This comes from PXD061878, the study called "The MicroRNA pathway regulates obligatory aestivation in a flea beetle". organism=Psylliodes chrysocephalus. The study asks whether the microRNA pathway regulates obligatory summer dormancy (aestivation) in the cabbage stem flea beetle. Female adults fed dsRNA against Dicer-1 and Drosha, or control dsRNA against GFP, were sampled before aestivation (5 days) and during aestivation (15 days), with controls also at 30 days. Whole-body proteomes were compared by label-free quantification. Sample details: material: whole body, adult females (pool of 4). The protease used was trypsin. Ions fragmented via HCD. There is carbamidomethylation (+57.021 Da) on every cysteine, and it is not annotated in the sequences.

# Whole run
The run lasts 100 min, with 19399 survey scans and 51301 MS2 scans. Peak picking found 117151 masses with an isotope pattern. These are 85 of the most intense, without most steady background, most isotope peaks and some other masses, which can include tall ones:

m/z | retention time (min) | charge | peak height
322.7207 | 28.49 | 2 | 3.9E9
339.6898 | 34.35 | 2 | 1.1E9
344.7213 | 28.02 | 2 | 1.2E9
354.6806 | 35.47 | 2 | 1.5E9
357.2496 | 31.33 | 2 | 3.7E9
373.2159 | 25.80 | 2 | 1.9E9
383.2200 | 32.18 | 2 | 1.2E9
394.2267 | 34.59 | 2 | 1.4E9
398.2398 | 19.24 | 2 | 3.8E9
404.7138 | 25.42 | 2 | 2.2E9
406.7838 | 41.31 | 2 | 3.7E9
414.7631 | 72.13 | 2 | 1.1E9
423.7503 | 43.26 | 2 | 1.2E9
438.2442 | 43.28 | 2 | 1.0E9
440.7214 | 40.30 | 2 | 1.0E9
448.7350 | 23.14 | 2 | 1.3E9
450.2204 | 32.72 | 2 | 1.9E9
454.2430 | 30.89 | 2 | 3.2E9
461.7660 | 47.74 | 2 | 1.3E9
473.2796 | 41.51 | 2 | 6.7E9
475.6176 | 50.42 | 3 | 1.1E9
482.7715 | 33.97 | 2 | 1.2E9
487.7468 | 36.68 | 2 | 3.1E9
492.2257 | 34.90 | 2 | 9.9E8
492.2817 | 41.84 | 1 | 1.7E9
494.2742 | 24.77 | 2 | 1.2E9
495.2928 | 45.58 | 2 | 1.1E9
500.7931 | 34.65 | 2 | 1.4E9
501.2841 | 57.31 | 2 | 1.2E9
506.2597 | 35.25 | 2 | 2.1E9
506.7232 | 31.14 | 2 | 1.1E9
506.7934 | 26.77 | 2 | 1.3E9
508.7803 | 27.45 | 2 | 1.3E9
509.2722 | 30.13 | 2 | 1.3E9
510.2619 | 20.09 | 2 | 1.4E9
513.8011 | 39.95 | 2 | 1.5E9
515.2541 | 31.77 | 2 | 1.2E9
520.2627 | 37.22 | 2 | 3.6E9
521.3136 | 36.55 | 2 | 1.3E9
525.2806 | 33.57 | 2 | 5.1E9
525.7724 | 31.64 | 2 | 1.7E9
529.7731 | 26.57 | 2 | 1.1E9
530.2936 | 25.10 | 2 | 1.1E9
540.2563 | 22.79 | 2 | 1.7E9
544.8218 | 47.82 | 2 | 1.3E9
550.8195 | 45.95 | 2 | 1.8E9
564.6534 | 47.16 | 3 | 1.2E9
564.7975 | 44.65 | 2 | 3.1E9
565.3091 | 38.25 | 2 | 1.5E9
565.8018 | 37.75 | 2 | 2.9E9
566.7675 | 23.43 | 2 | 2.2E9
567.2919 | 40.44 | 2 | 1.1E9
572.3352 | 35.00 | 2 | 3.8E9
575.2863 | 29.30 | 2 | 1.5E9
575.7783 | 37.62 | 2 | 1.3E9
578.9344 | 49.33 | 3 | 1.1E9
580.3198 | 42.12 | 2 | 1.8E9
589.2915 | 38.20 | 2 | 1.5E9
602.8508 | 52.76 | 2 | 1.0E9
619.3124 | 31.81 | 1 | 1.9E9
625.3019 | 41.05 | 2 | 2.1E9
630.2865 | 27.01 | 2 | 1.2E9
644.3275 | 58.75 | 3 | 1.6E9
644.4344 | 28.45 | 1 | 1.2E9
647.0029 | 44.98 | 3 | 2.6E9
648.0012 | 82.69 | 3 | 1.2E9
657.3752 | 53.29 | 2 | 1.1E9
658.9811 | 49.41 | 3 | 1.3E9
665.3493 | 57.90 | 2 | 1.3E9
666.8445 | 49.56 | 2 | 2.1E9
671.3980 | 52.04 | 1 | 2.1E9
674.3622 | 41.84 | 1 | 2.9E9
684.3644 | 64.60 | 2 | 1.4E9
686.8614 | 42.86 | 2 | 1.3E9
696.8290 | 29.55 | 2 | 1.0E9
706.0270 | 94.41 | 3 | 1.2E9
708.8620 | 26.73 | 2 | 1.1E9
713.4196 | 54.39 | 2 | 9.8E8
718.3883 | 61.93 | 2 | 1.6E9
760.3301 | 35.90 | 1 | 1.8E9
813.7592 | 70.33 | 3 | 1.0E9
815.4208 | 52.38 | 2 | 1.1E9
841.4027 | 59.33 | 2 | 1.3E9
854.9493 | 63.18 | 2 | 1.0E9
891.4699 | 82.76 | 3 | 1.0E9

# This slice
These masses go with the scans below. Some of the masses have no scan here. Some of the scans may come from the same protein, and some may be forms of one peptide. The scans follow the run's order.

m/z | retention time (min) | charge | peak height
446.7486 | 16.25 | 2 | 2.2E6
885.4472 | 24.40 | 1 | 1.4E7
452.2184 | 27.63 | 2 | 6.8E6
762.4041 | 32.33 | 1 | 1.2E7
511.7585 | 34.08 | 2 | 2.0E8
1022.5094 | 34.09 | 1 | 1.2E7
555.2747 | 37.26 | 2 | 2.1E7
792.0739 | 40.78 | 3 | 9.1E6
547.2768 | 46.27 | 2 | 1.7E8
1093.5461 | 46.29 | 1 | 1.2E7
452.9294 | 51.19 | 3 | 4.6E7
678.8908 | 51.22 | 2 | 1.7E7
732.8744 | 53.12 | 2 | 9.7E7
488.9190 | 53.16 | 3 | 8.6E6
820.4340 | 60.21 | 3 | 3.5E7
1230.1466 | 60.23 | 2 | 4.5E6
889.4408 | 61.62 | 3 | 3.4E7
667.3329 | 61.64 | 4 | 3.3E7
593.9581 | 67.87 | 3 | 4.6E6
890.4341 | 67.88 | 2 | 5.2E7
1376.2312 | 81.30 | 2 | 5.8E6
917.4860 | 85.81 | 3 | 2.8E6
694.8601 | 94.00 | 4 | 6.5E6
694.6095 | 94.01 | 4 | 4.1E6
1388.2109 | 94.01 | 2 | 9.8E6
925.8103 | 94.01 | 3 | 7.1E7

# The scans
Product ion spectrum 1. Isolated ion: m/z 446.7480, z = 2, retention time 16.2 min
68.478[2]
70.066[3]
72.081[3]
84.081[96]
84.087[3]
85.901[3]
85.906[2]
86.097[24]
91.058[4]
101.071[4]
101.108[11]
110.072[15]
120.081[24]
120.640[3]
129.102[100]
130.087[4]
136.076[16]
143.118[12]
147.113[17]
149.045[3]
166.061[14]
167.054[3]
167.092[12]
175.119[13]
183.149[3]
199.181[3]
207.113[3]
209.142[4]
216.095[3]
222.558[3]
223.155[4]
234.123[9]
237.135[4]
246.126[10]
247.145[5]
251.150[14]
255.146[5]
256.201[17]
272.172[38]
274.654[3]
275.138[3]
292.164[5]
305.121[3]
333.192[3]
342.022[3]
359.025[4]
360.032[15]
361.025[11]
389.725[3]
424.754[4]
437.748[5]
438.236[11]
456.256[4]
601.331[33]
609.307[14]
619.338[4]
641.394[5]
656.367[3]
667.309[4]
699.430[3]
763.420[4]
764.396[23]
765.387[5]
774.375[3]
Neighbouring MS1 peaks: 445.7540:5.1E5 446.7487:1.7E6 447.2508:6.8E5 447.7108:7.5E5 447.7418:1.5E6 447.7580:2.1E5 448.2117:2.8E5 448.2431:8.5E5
Peak assignments: 70.066 (imm P); 84.081 (imm K-NH3); 86.097 (imm L/I); 101.108 (a1); 136.076 (imm Y); 175.119 (y1); 255.146 (y2-NH3); 272.172 (y2); 275.138 (b2-NH3); 292.164 (b2); 438.236 (prec-NH3^2); 601.331 (y5); 764.396 (y6)
Potential peptides:
  KYSLEPR | high, 90%
From: Trifunctional enzyme subunit alpha, mitochondrial (PSYICH_LOCUS4018, A0A9P0CMP8)

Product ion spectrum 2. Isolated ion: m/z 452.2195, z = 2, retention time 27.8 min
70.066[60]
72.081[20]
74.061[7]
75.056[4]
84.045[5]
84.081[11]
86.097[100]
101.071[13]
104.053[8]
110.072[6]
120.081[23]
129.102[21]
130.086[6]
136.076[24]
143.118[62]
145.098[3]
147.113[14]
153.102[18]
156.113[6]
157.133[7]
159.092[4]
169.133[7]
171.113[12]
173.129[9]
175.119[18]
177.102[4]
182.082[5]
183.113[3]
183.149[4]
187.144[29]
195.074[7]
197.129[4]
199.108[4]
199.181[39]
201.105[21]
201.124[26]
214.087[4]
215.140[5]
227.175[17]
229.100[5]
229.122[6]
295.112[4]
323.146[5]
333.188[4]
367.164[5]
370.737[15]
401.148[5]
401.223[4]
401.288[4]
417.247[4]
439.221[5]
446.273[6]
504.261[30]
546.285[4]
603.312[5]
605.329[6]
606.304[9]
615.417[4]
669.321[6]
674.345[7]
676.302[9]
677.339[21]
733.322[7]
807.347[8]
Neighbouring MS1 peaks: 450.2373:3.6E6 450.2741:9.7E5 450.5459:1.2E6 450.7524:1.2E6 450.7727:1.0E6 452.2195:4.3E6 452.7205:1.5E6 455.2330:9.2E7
Peak assignments: 84.045 (imm E-H2O); 84.081 (imm K-NH3); 86.097 (imm L/I); 104.053 (imm M); 120.081 (imm F); 129.102 (y1-H2O); 130.086 (y1-NH3); 136.076 (imm Y); 143.118 (a2); 147.113 (y1); 153.102 (b2-H2O); 171.113 (b2); 367.164 (y5^2); 439.221 (y3); 669.321 (y5-CH4SO); 733.322 (y5)
Potential peptides:
  GIFM(+15.99)YEK | moderate, 75%
From: Trifunctional enzyme subunit alpha, mitochondrial (PSYICH_LOCUS4018, A0A9P0CMP8), if the peptide is right

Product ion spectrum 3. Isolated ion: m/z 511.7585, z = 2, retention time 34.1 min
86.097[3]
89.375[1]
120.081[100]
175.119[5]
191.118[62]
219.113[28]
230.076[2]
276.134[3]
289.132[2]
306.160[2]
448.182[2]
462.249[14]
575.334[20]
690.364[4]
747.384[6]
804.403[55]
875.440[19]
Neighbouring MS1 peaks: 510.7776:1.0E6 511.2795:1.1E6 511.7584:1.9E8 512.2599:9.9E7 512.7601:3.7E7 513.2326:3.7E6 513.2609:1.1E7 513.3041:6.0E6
Peak assignments: 86.097 (imm L/I); 120.081 (imm F); 175.119 (y1); 191.118 (a2); 219.113 (b2); 230.076 (internal-GGD); 276.134 (b3); 289.132 (y2-NH3); 306.160 (y2); 448.182 (b5); 462.249 (y4); 575.334 (y5); 690.364 (y6); 747.384 (y7); 804.403 (y8); 875.440 (y9)
Potential peptides:
  FAGGDLGVMR | very high, 99%
From: Trifunctional enzyme subunit alpha, mitochondrial (PSYICH_LOCUS4018, A0A9P0CMP8)

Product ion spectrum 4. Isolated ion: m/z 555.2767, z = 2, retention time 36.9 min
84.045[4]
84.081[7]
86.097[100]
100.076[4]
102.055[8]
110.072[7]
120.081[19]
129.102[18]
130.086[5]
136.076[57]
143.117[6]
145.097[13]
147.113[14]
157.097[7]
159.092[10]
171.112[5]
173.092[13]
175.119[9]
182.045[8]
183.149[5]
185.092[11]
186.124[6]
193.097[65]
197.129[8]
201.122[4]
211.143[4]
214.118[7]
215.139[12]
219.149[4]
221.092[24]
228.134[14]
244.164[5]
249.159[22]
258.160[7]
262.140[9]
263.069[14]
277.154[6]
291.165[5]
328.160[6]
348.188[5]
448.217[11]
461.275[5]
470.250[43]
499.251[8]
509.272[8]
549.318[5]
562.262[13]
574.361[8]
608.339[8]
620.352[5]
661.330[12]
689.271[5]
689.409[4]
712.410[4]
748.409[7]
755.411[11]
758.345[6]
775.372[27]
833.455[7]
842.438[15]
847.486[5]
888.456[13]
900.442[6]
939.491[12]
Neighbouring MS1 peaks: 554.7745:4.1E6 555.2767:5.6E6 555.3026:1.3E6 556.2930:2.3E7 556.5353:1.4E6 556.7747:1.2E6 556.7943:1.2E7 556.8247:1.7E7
Peak assignments: 84.045 (imm Q-NH3); 86.097 (imm L/I); 120.081 (imm F); 175.119 (y1); 263.069 (b2); 549.318 (y5); 620.352 (y6); 748.409 (y7); 847.486 (y8)
Potential peptides:
  DM(+15.99)VQAGFLGR | very high, 98%
From: Trifunctional enzyme subunit alpha, mitochondrial (PSYICH_LOCUS4018, A0A9P0CMP8)

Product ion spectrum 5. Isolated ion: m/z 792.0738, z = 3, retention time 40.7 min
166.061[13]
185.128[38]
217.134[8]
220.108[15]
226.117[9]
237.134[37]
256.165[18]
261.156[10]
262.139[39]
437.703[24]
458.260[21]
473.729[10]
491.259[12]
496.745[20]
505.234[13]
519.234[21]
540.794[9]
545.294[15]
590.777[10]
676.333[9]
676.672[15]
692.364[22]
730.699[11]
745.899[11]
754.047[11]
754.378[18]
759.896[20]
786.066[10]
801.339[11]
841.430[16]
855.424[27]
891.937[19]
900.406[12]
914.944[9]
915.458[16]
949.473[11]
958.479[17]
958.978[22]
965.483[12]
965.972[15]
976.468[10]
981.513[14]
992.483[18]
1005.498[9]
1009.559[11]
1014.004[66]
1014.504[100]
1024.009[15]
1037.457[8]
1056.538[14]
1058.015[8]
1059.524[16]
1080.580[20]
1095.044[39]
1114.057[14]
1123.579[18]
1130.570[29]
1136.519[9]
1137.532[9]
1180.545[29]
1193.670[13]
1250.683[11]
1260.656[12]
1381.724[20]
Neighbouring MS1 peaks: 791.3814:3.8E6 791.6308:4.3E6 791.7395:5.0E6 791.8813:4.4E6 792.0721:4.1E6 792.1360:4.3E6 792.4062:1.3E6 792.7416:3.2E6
Peak assignments: 185.128 (b2); 256.165 (b3); 262.139 (y2); 458.260 (y4); 491.259 (b10^2); 496.745 (y8^2); 540.794 (b11^2); 545.294 (y5); 590.777 (y10^2); 692.364 (y6); 754.047 (y21^3); 754.378 (y21^3 isotope); 759.896 (b15^2); 786.066 (prec-NH3^3); 841.430 (b16^2); 855.424 (y7); 949.473 (b18-H2O^2); 958.479 (b18^2); 958.978 (b18^2 isotope); 981.513 (b10); 992.483 (y8); 1024.009 (y18^2); 1056.538 (b20^2); 1059.524 (y19^2); 1080.580 (b11); 1095.044 (y20^2); 1114.057 (b21^2); 1130.570 (y21^2); 1180.545 (y10); 1193.670 (b12); 1250.683 (b13); 1381.724 (b14)
Potential peptides:
  IAAASARPENVIGMHYFSPVDK isolated at M+1 | very high, 99%
From: Trifunctional enzyme subunit alpha, mitochondrial (PSYICH_LOCUS4018, A0A9P0CMP8)

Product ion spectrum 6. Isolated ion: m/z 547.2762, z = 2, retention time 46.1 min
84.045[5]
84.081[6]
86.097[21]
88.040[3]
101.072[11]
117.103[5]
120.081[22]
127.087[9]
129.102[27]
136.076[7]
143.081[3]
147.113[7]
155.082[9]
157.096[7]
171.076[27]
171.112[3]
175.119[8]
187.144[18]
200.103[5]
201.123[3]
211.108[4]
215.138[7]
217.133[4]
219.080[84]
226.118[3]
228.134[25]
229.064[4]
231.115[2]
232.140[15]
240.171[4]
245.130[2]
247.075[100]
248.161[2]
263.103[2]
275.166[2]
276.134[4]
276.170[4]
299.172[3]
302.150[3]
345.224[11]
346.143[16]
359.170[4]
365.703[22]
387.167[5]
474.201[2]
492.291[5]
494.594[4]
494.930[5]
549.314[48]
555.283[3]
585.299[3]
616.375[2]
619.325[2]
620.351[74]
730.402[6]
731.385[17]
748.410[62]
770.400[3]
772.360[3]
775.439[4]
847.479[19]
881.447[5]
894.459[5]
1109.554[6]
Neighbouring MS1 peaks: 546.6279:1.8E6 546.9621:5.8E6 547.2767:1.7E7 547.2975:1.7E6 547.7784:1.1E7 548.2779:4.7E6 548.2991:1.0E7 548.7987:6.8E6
Against scan 4, this peptide measures about 16.00 Da lighter. Shared peaks include that scan's y1, y5, y6, y7 and y8. Shifted by that mass: that scan's b2 to 247.075.
Peak assignments: 84.045 (imm Q-NH3); 86.097 (imm L/I); 88.040 (a1); 101.072 (imm Q); 120.081 (imm F); 171.112 (internal-LG); 175.119 (y1); 200.103 (internal-QA); 219.080 (a2); 228.134 (internal-VQ); 229.064 (b2-H2O); 231.115 (internal-MV); 232.140 (y2); 247.075 (b2); 276.134 (internal-AGF); 299.172 (internal-VQA); 345.224 (y3); 346.143 (b3); 474.201 (b4); 492.291 (y4); 549.314 (y5); 620.351 (y6); 731.385 (y7-NH3); 748.410 (y7); 847.479 (y8)
Potential peptides:
  DMVQAGFLGR | very high, 99%
From: Trifunctional enzyme subunit alpha, mitochondrial (PSYICH_LOCUS4018, A0A9P0CMP8)

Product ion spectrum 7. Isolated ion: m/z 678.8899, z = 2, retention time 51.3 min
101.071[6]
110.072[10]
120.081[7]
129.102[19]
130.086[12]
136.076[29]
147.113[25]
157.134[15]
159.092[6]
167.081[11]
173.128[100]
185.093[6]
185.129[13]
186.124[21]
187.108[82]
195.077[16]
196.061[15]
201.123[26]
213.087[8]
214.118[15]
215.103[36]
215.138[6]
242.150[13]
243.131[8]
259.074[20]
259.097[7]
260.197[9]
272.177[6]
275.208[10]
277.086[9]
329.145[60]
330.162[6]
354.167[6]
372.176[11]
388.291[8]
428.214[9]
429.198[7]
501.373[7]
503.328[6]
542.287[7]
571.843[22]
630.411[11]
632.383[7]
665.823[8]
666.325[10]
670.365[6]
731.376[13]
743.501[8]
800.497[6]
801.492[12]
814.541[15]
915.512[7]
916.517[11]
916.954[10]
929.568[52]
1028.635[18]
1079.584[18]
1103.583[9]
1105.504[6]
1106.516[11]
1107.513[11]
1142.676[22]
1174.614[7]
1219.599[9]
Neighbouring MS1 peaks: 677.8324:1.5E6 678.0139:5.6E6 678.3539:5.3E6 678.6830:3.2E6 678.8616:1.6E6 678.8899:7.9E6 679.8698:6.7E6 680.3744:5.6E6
Peak assignments: 129.102 (y1-H2O); 130.086 (y1-NH3); 147.113 (y1); 157.134 (internal-AL-CO); 185.129 (internal-AL); 186.124 (internal-VN-CO); 187.108 (a2); 214.118 (internal-VN); 215.103 (b2); 275.208 (y2); 329.145 (b3); 388.291 (y3); 428.214 (b4); 429.198 (internal-DALE); 501.373 (y4); 571.843 (y10^2); 743.501 (y6); 814.541 (y7); 929.568 (y8); 1028.635 (y9); 1142.676 (y10)
Potential peptides:
  DVNVDALEILKK | very high, 99%
From: Trifunctional enzyme subunit alpha, mitochondrial (PSYICH_LOCUS4018, A0A9P0CMP8)

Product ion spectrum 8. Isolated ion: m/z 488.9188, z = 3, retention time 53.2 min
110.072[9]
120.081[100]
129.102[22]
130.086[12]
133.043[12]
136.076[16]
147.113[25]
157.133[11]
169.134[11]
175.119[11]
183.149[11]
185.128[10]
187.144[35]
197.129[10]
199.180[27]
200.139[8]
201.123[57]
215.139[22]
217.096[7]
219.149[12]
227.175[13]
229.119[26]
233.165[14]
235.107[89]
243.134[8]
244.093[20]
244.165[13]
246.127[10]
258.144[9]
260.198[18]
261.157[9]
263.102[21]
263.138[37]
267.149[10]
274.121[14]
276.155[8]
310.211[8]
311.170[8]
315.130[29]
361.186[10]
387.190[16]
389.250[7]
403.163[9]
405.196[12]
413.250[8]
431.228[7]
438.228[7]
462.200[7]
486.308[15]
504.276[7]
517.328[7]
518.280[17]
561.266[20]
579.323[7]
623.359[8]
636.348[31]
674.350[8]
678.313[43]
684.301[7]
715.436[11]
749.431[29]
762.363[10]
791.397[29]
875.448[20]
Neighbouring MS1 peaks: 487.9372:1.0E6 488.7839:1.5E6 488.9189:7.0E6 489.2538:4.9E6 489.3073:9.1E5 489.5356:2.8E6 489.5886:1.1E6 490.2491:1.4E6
Peak assignments: 120.081 (imm F); 129.102 (y1-H2O); 130.086 (y1-NH3); 133.043 (imm C(cam)); 147.113 (y1); 219.149 (a2); 258.144 (y2-H2O); 276.155 (y2); 315.130 (internal-NEA); 361.186 (b3); 387.190 (y3-H2O); 403.163 (internal-CLE); 405.196 (y3); 518.280 (y4); 561.266 (b5); 674.350 (b6); 678.313 (y5); 791.397 (y6)
Potential peptides:
  FVNEAILCLEEK | very high, 99%
From: Trifunctional enzyme subunit alpha, mitochondrial (PSYICH_LOCUS4018, A0A9P0CMP8)

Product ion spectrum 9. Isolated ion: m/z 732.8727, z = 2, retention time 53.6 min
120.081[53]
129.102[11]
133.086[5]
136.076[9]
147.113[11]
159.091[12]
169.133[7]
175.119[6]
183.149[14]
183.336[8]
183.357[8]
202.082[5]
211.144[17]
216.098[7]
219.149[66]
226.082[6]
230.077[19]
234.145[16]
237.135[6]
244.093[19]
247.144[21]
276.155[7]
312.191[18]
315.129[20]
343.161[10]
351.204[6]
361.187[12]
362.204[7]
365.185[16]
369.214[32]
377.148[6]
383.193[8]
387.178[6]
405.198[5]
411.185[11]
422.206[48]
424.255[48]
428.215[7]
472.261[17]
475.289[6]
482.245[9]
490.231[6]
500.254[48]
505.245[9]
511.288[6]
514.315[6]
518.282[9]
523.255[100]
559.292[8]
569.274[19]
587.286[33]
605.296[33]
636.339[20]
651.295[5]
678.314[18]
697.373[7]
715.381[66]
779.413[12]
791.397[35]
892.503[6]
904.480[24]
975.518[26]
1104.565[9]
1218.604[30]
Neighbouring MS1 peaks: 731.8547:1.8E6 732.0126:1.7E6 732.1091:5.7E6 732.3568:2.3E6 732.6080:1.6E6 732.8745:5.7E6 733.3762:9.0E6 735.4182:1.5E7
The same neutral mass as scan 8, in a different charge state and at about the same time. Recurring here: scan 8's b3, y1, y2, y3, y4, y5 and y6.
Peak assignments: 120.081 (imm F); 129.102 (y1-H2O); 147.113 (y1); 219.149 (a2); 247.144 (b2); 276.155 (y2); 315.129 (internal-NEA); 343.161 (internal-VNE); 361.187 (b3); 405.198 (y3); 428.215 (internal-NEAI); 490.231 (b4); 518.282 (y4); 678.314 (y5); 791.397 (y6); 904.480 (y7); 975.518 (y8); 1104.565 (y9); 1218.604 (y10)
Potential peptides:
  FVNEAILCLEEK | very high, 99%
From: Trifunctional enzyme subunit alpha, mitochondrial (PSYICH_LOCUS4018, A0A9P0CMP8)

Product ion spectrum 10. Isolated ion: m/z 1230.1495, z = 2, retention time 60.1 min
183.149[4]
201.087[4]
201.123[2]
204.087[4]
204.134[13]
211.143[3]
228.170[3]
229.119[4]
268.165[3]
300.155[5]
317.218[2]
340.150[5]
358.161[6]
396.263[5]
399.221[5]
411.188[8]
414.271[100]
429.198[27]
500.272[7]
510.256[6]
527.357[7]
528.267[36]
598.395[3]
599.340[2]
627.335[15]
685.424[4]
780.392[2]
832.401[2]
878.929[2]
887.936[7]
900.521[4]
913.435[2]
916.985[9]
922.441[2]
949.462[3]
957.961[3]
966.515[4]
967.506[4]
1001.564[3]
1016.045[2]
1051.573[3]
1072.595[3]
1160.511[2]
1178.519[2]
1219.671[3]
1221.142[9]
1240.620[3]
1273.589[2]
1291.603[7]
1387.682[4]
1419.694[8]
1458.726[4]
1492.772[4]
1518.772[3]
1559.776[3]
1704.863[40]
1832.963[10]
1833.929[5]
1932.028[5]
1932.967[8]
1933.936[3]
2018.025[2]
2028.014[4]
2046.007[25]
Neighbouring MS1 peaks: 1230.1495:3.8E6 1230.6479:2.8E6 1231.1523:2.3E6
Peak assignments: 183.149 (internal-IP-CO); 201.087 (internal-EA); 201.123 (a2); 204.134 (y2); 211.143 (internal-IP); 228.170 (internal-VK); 229.119 (b2); 268.165 (internal-PIG); 300.155 (internal-VEA); 317.218 (y3); 340.150 (b3-H2O); 358.161 (b3); 396.263 (y4-H2O); 399.221 (internal-VEAV); 411.188 (b4-H2O); 414.271 (y4); 429.198 (b4); 500.272 (a5); 510.256 (b5-H2O); 527.357 (y5); 528.267 (b5); 598.395 (y6); 599.340 (a6); 627.335 (b6); 685.424 (y7); 780.392 (b14^2); 878.929 (b16-H2O^2); 887.936 (b16^2); 900.521 (y9); 916.985 (y17^2); 922.441 (b17-H2O^2); 957.961 (b18-H2O^2); 966.515 (y18^2); 967.506 (b9); 1001.564 (y10); 1016.045 (y19^2); 1051.573 (y20^2); 1072.595 (y11); 1219.671 (y12); 1221.142 (prec-H2O^2); 1240.620 (b11); 1387.682 (b12); 1458.726 (b13); 1492.772 (y14); 1559.776 (b14); 1704.863 (y16); 1832.963 (y17); 1932.028 (y18); 2018.025 (a19); 2028.014 (b19-H2O); 2046.007 (b19)
Potential peptides:
  EVEAVVKPDCIFATNTSAIPIGK | very high, 99%
From: Trifunctional enzyme subunit alpha, mitochondrial (PSYICH_LOCUS4018, A0A9P0CMP8)

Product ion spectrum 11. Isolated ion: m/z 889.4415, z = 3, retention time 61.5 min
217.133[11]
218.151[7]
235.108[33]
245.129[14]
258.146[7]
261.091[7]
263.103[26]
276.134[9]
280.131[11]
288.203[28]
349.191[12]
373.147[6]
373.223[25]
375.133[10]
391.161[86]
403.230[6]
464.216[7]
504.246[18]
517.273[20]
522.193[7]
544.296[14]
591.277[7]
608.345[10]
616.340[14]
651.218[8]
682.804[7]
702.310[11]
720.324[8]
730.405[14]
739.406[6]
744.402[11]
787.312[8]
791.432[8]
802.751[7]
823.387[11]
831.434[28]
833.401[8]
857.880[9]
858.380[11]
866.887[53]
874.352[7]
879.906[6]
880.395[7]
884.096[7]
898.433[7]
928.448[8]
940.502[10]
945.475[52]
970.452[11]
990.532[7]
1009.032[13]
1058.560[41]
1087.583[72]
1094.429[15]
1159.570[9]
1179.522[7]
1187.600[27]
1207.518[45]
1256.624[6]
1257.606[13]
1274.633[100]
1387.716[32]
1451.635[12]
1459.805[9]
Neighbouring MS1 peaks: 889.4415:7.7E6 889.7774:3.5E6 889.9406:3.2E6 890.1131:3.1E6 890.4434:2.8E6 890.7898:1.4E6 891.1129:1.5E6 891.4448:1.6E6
Peak assignments: 218.151 (y2); 261.091 (b2); 349.191 (y3); 373.223 (internal-PFK); 375.133 (b3); 391.161 (internal-ENF); 464.216 (y4); 544.296 (y10^2); 608.345 (y11^2); 730.405 (y13^2); 787.312 (b6); 791.432 (y7); 802.751 (y21^3); 874.352 (b7); 940.502 (y17^2); 990.532 (y9); 1009.032 (y18^2); 1087.583 (y10); 1094.429 (b9); 1159.570 (b20^2); 1179.522 (a10); 1207.518 (b10); 1451.635 (b12); 1459.805 (y13)
Potential peptides:
  MENFQHSYGLPFKPAQTLLDMAK | very high, 99%
From: Trifunctional enzyme subunit alpha, mitochondrial (PSYICH_LOCUS4018, A0A9P0CMP8)

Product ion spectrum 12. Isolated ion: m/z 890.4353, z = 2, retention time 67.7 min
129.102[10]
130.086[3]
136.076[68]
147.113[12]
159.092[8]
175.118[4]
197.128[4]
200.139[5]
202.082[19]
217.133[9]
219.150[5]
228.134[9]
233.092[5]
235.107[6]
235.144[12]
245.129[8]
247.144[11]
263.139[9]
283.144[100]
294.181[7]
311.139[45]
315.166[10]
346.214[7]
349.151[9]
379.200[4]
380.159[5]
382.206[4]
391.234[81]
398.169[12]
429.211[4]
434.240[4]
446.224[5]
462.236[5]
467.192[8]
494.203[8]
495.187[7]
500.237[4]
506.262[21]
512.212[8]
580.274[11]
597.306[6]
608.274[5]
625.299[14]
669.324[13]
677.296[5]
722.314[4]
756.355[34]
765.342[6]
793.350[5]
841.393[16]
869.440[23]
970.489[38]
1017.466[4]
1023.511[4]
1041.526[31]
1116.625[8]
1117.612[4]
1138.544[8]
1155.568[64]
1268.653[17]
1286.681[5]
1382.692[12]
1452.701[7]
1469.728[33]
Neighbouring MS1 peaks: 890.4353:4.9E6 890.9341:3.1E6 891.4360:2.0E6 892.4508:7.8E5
Peak assignments: 129.102 (y1-H2O); 130.086 (y1-NH3); 136.076 (imm Y); 147.113 (y1); 200.139 (internal-NL-CO); 202.082 (internal-SN); 217.133 (internal-PF-CO); 228.134 (internal-NL); 235.107 (internal-FS); 245.129 (internal-PF); 283.144 (a2); 294.181 (y2); 311.139 (b2); 315.166 (internal-SNL); 349.151 (internal-FSN); 380.159 (b3-H2O); 391.234 (y3); 398.169 (b3); 429.211 (internal-SNLN); 462.236 (internal-FSNL); 494.203 (b4-H2O); 495.187 (b4-NH3); 506.262 (y4); 512.212 (b4); 597.306 (a5); 608.274 (b5-NH3); 625.299 (b5); 669.324 (y5); 722.314 (b6-NH3); 756.355 (y6); 793.350 (b7-NH3); 869.440 (y7); 970.489 (y8); 1023.511 (y9-H2O); 1041.526 (y9); 1138.544 (y10-NH3); 1155.568 (y10); 1268.653 (y11); 1382.692 (y12); 1452.701 (y13-NH3); 1469.728 (y13)
Potential peptides:
  YFSNLNATLSYDPFK | very high, 99%
From: Trifunctional enzyme subunit alpha, mitochondrial (PSYICH_LOCUS4018, A0A9P0CMP8)

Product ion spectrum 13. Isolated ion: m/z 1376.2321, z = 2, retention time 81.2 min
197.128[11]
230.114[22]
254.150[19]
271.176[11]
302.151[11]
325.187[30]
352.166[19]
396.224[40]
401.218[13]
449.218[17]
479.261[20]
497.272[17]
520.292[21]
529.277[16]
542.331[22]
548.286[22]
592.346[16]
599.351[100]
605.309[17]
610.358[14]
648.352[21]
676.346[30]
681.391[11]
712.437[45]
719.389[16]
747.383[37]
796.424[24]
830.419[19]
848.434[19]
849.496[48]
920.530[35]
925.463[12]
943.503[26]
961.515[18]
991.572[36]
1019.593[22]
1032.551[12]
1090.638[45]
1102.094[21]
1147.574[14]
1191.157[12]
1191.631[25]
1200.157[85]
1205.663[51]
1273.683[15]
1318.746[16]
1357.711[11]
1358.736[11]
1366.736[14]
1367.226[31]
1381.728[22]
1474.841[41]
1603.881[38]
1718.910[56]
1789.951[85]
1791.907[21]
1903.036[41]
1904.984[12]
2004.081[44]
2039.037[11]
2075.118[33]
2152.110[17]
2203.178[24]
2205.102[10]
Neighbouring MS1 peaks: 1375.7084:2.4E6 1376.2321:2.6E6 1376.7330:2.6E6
Peak assignments: 197.128 (internal-PV); 254.150 (internal-PVG); 302.151 (internal-GFP); 325.187 (internal-PNL); 352.166 (b3); 396.224 (internal-PNLA); 401.218 (internal-GFPV); 449.218 (b4); 497.272 (internal-PVGAAT); 520.292 (a5); 542.331 (y5); 548.286 (b5); 599.351 (y6); 605.309 (b6); 648.352 (a7); 676.346 (b7); 712.437 (y7); 719.389 (a8); 747.383 (b8); 830.419 (b9-H2O); 848.434 (b9); 849.496 (y8); 920.530 (y9); 943.503 (b10-H2O); 961.515 (b10); 991.572 (y10); 1032.551 (b11); 1090.638 (y11); 1102.094 (y23^2); 1147.574 (b12); 1191.157 (y25-H2O^2); 1191.631 (y25-NH3^2); 1200.157 (y25^2); 1205.663 (y12); 1273.683 (y26^2); 1318.746 (y13); 1358.736 (y14-NH3); 1366.736 (prec-H2O^2); 1367.226 (prec-NH3^2); 1474.841 (y15); 1603.881 (y16); 1718.910 (y17); 1789.951 (y18); 1903.036 (y19); 2004.081 (y20); 2039.037 (b21); 2075.118 (y21); 2152.110 (b22); 2203.178 (y23)
Potential peptides:
  FGFPVGAATLADEVGIDVAAHIGPNLAK isolated at M+1 | very high, 99%
From: Trifunctional enzyme subunit alpha, mitochondrial (PSYICH_LOCUS4018, A0A9P0CMP8)

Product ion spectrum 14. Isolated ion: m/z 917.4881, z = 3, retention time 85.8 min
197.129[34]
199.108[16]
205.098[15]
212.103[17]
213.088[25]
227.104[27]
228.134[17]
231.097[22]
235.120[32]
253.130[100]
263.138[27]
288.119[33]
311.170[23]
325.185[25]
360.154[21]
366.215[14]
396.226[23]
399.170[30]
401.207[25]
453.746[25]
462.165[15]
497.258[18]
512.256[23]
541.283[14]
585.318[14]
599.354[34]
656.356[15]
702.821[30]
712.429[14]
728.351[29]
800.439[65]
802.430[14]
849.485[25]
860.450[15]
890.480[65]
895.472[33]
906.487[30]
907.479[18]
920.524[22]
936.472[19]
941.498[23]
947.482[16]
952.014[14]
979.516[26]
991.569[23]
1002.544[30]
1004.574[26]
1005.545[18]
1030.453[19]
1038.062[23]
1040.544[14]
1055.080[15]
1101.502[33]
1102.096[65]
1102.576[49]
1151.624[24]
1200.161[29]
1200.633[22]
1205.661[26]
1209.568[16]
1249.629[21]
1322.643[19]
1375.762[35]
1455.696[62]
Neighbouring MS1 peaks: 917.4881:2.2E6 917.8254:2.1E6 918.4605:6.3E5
Peak assignments: 205.098 (b2); 228.134 (internal-VGA); 325.185 (internal-PNL); 396.226 (internal-PNLA); 599.354 (y6); 712.429 (y7); 800.439 (y25^3); 802.430 (y16^2); 849.485 (y8); 895.472 (y18^2); 920.524 (y9); 952.014 (y19^2); 991.569 (y10); 1002.544 (y20^2); 1038.062 (y21^2); 1102.096 (y23^2); 1151.624 (y24^2); 1200.161 (y25^2); 1205.661 (y12); 1375.762 (y14)
Potential peptides:
  FGFPVGAATLADEVGIDVAAHIGPNLAK | very high, 99%
From: Trifunctional enzyme subunit alpha, mitochondrial (PSYICH_LOCUS4018, A0A9P0CMP8)

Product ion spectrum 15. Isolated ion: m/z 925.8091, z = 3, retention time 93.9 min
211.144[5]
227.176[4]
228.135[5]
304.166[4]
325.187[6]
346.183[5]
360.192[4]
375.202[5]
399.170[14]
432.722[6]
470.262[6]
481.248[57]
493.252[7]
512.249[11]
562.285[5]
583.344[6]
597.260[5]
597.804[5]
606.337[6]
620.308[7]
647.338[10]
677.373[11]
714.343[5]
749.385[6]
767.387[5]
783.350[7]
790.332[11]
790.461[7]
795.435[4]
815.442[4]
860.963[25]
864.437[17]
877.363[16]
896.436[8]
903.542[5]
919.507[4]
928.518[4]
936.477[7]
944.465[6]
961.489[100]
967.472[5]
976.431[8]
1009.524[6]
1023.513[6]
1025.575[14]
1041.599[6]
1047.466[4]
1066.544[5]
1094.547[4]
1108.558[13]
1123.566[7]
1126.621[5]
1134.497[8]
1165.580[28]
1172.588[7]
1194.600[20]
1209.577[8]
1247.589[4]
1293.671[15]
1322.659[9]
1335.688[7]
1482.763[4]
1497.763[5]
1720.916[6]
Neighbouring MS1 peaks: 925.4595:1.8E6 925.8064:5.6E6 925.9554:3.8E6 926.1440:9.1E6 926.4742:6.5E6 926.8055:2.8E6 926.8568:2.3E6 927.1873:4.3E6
Peak assignments: 211.144 (internal-PL); 227.176 (b2); 228.135 (internal-VGA); 304.166 (internal-VFG); 325.187 (internal-NPL); 375.202 (internal-GAVF); 432.722 (y8^2); 481.248 (y9^2); 767.387 (y7); 864.437 (y8); 944.465 (y9-NH3); 961.489 (y9); 967.472 (b9); 1066.544 (b10); 1108.558 (y10); 1123.566 (b11); 1165.580 (y11); 1194.600 (b12); 1293.671 (b13); 1322.659 (y26-H2O^2); 1335.688 (y13); 1482.763 (y14); 1497.763 (b15)
Potential peptides:
  ILDNPLEGDVGAVFGLGFPPFSGGPFR | very high, 99%
From: Trifunctional enzyme subunit alpha, mitochondrial (PSYICH_LOCUS4018, A0A9P0CMP8)
Probably co-isolated: CAALILDASGLDAELYR, charge 2, m/z 925.97; its peaks: 936.477 (y8); 1023.513 (y9); 1094.547 (y10); 1209.577 (y11)

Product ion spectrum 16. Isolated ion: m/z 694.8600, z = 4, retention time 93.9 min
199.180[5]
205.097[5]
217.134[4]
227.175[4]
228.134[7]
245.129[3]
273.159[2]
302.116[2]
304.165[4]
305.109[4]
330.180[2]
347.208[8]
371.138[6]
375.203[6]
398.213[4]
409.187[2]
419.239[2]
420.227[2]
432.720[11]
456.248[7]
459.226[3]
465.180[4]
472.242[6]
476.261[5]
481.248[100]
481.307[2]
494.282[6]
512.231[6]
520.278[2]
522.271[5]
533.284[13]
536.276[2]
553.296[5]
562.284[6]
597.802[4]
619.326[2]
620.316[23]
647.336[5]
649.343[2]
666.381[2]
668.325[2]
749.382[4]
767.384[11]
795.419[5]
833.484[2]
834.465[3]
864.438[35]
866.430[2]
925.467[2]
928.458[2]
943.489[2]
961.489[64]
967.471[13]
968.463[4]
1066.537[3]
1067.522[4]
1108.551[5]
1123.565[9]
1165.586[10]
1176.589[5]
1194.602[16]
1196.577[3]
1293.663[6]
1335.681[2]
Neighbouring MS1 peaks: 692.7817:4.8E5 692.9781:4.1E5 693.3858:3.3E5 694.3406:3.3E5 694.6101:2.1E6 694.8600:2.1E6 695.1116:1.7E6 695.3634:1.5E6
Peak assignments: 199.180 (a2); 205.097 (internal-FG); 217.134 (internal-FP-CO); 227.175 (b2); 228.134 (internal-VGA); 245.129 (internal-FP); 304.165 (internal-VFG); 375.203 (internal-GAVF); 419.239 (y3); 432.720 (y8^2); 456.248 (b4); 472.242 (y9-H2O^2); 476.261 (y4); 481.248 (y9^2); 533.284 (y5); 536.276 (b5-NH3); 553.296 (b5); 620.316 (y6); 666.381 (b6); 749.382 (y7-H2O); 767.384 (y7); 795.419 (b7); 864.438 (y8); 943.489 (y9-H2O); 961.489 (y9); 967.471 (b9); 1066.537 (b10); 1108.551 (y10); 1123.565 (b11); 1165.586 (y11); 1176.589 (b12-H2O); 1194.602 (b12); 1293.663 (b13); 1335.681 (y13)
Potential peptides:
  ILDNPLEGDVGAVFGLGFPPFSGGPFR isolated at M+1 | very high, 99%
From: Trifunctional enzyme subunit alpha, mitochondrial (PSYICH_LOCUS4018, A0A9P0CMP8)

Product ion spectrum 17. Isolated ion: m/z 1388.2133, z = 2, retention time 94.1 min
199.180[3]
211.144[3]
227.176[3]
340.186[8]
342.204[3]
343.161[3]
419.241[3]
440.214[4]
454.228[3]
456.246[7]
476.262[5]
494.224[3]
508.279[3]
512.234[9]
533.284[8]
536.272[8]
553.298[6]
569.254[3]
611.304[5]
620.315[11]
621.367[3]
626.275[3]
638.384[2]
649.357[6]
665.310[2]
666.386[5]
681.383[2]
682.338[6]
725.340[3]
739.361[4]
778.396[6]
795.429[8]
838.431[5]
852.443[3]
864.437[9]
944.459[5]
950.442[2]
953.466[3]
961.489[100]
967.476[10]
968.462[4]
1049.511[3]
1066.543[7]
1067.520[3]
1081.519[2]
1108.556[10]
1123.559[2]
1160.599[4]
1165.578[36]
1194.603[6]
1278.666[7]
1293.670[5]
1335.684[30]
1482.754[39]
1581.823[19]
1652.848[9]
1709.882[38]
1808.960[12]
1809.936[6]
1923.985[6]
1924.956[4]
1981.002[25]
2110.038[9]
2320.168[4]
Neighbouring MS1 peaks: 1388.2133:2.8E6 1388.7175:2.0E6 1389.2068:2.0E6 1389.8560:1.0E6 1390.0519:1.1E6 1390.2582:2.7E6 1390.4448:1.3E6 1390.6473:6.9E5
The same neutral mass as scan 15, at another charge and at about the same time. Recurring here: scan 15's b12, b13, y8, y9, y10, y11, y13 and y14.
Peak assignments: 199.180 (a2); 211.144 (internal-PL); 227.176 (b2); 340.186 (internal-PLE); 342.204 (b3); 343.161 (internal-LDN); 419.241 (y3); 440.214 (internal-LDNP); 454.228 (internal-NPLE); 456.246 (b4); 476.262 (y4); 512.234 (internal-PLEGD); 533.284 (y5); 536.272 (b5-NH3); 553.298 (b5); 611.304 (internal-PLEGDV); 620.315 (y6); 638.384 (a6); 649.357 (b6-NH3); 666.386 (b6); 778.396 (b7-NH3); 795.429 (b7); 852.443 (b8); 864.437 (y8); 944.459 (y9-NH3); 950.442 (b9-NH3); 961.489 (y9); 967.476 (b9); 1049.511 (b10-NH3); 1066.543 (b10); 1108.556 (y10); 1123.559 (b11); 1160.599 (y23^2); 1165.578 (y11); 1194.603 (b12); 1278.666 (y12); 1293.670 (b13); 1335.684 (y13); 1482.754 (y14); 1581.823 (y15); 1652.848 (y16); 1709.882 (y17); 1808.960 (y18); 1923.985 (y19); 1981.002 (y20); 2110.038 (y21); 2320.168 (y23)
Potential peptides:
  ILDNPLEGDVGAVFGLGFPPFSGGPFR | very high, 99%
From: Trifunctional enzyme subunit alpha, mitochondrial (PSYICH_LOCUS4018, A0A9P0CMP8)

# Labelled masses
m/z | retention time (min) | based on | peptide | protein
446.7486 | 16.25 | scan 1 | KYSLEPR | Trifunctional enzyme subunit alpha, mitochondrial (A0A9P0CMP8)
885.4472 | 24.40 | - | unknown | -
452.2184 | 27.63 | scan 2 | GIFM(+15.99)YEK (uncertain) | Trifunctional enzyme subunit alpha, mitochondrial (A0A9P0CMP8), if the peptide is right
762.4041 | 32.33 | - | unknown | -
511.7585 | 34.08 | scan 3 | FAGGDLGVMR | Trifunctional enzyme subunit alpha, mitochondrial (A0A9P0CMP8)
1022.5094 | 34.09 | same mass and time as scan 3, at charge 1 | FAGGDLGVMR | Trifunctional enzyme subunit alpha, mitochondrial (A0A9P0CMP8)
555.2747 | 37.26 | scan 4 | DM(+15.99)VQAGFLGR | Trifunctional enzyme subunit alpha, mitochondrial (A0A9P0CMP8)
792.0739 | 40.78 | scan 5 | IAAASARPENVIGMHYFSPVDK isolated at M+1 | Trifunctional enzyme subunit alpha, mitochondrial (A0A9P0CMP8)
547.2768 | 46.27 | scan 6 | DMVQAGFLGR | Trifunctional enzyme subunit alpha, mitochondrial (A0A9P0CMP8)
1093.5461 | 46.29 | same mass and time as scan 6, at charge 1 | DMVQAGFLGR | Trifunctional enzyme subunit alpha, mitochondrial (A0A9P0CMP8)
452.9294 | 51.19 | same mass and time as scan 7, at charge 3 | DVNVDALEILKK | Trifunctional enzyme subunit alpha, mitochondrial (A0A9P0CMP8)
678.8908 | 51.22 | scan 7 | DVNVDALEILKK | Trifunctional enzyme subunit alpha, mitochondrial (A0A9P0CMP8)
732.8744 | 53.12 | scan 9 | FVNEAILCLEEK | Trifunctional enzyme subunit alpha, mitochondrial (A0A9P0CMP8)
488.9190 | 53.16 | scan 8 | FVNEAILCLEEK | Trifunctional enzyme subunit alpha, mitochondrial (A0A9P0CMP8)
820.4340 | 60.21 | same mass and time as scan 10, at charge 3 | EVEAVVKPDCIFATNTSAIPIGK | Trifunctional enzyme subunit alpha, mitochondrial (A0A9P0CMP8)
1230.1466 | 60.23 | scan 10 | EVEAVVKPDCIFATNTSAIPIGK | Trifunctional enzyme subunit alpha, mitochondrial (A0A9P0CMP8)
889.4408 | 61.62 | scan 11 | MENFQHSYGLPFKPAQTLLDMAK | Trifunctional enzyme subunit alpha, mitochondrial (A0A9P0CMP8)
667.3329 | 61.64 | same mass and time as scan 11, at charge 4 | MENFQHSYGLPFKPAQTLLDMAK | Trifunctional enzyme subunit alpha, mitochondrial (A0A9P0CMP8)
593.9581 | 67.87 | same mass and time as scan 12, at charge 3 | YFSNLNATLSYDPFK | Trifunctional enzyme subunit alpha, mitochondrial (A0A9P0CMP8)
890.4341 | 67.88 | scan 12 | YFSNLNATLSYDPFK | Trifunctional enzyme subunit alpha, mitochondrial (A0A9P0CMP8)
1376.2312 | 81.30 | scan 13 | FGFPVGAATLADEVGIDVAAHIGPNLAK isolated at M+1 | Trifunctional enzyme subunit alpha, mitochondrial (A0A9P0CMP8)
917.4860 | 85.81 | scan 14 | FGFPVGAATLADEVGIDVAAHIGPNLAK | Trifunctional enzyme subunit alpha, mitochondrial (A0A9P0CMP8)
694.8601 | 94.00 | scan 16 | ILDNPLEGDVGAVFGLGFPPFSGGPFR isolated at M+1 | Trifunctional enzyme subunit alpha, mitochondrial (A0A9P0CMP8)
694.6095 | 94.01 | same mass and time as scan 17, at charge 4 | ILDNPLEGDVGAVFGLGFPPFSGGPFR | Trifunctional enzyme subunit alpha, mitochondrial (A0A9P0CMP8)
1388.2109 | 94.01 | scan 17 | ILDNPLEGDVGAVFGLGFPPFSGGPFR | Trifunctional enzyme subunit alpha, mitochondrial (A0A9P0CMP8)
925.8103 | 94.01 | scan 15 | ILDNPLEGDVGAVFGLGFPPFSGGPFR | Trifunctional enzyme subunit alpha, mitochondrial (A0A9P0CMP8)

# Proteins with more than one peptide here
- Scans 1, 3, 4, 5, 6, 7, 8, 9, 10, 11, 12, 13, 14, 15, 16 and 17: 11 peptides of Trifunctional enzyme subunit alpha, mitochondrial (PSYICH_LOCUS4018, A0A9P0CMP8). These scans cover residues 420-434, 456-500, 573-600, 606-625, 642-659, 675-713 and 727-749 of its 758 residues. Scan 2 may belong here too.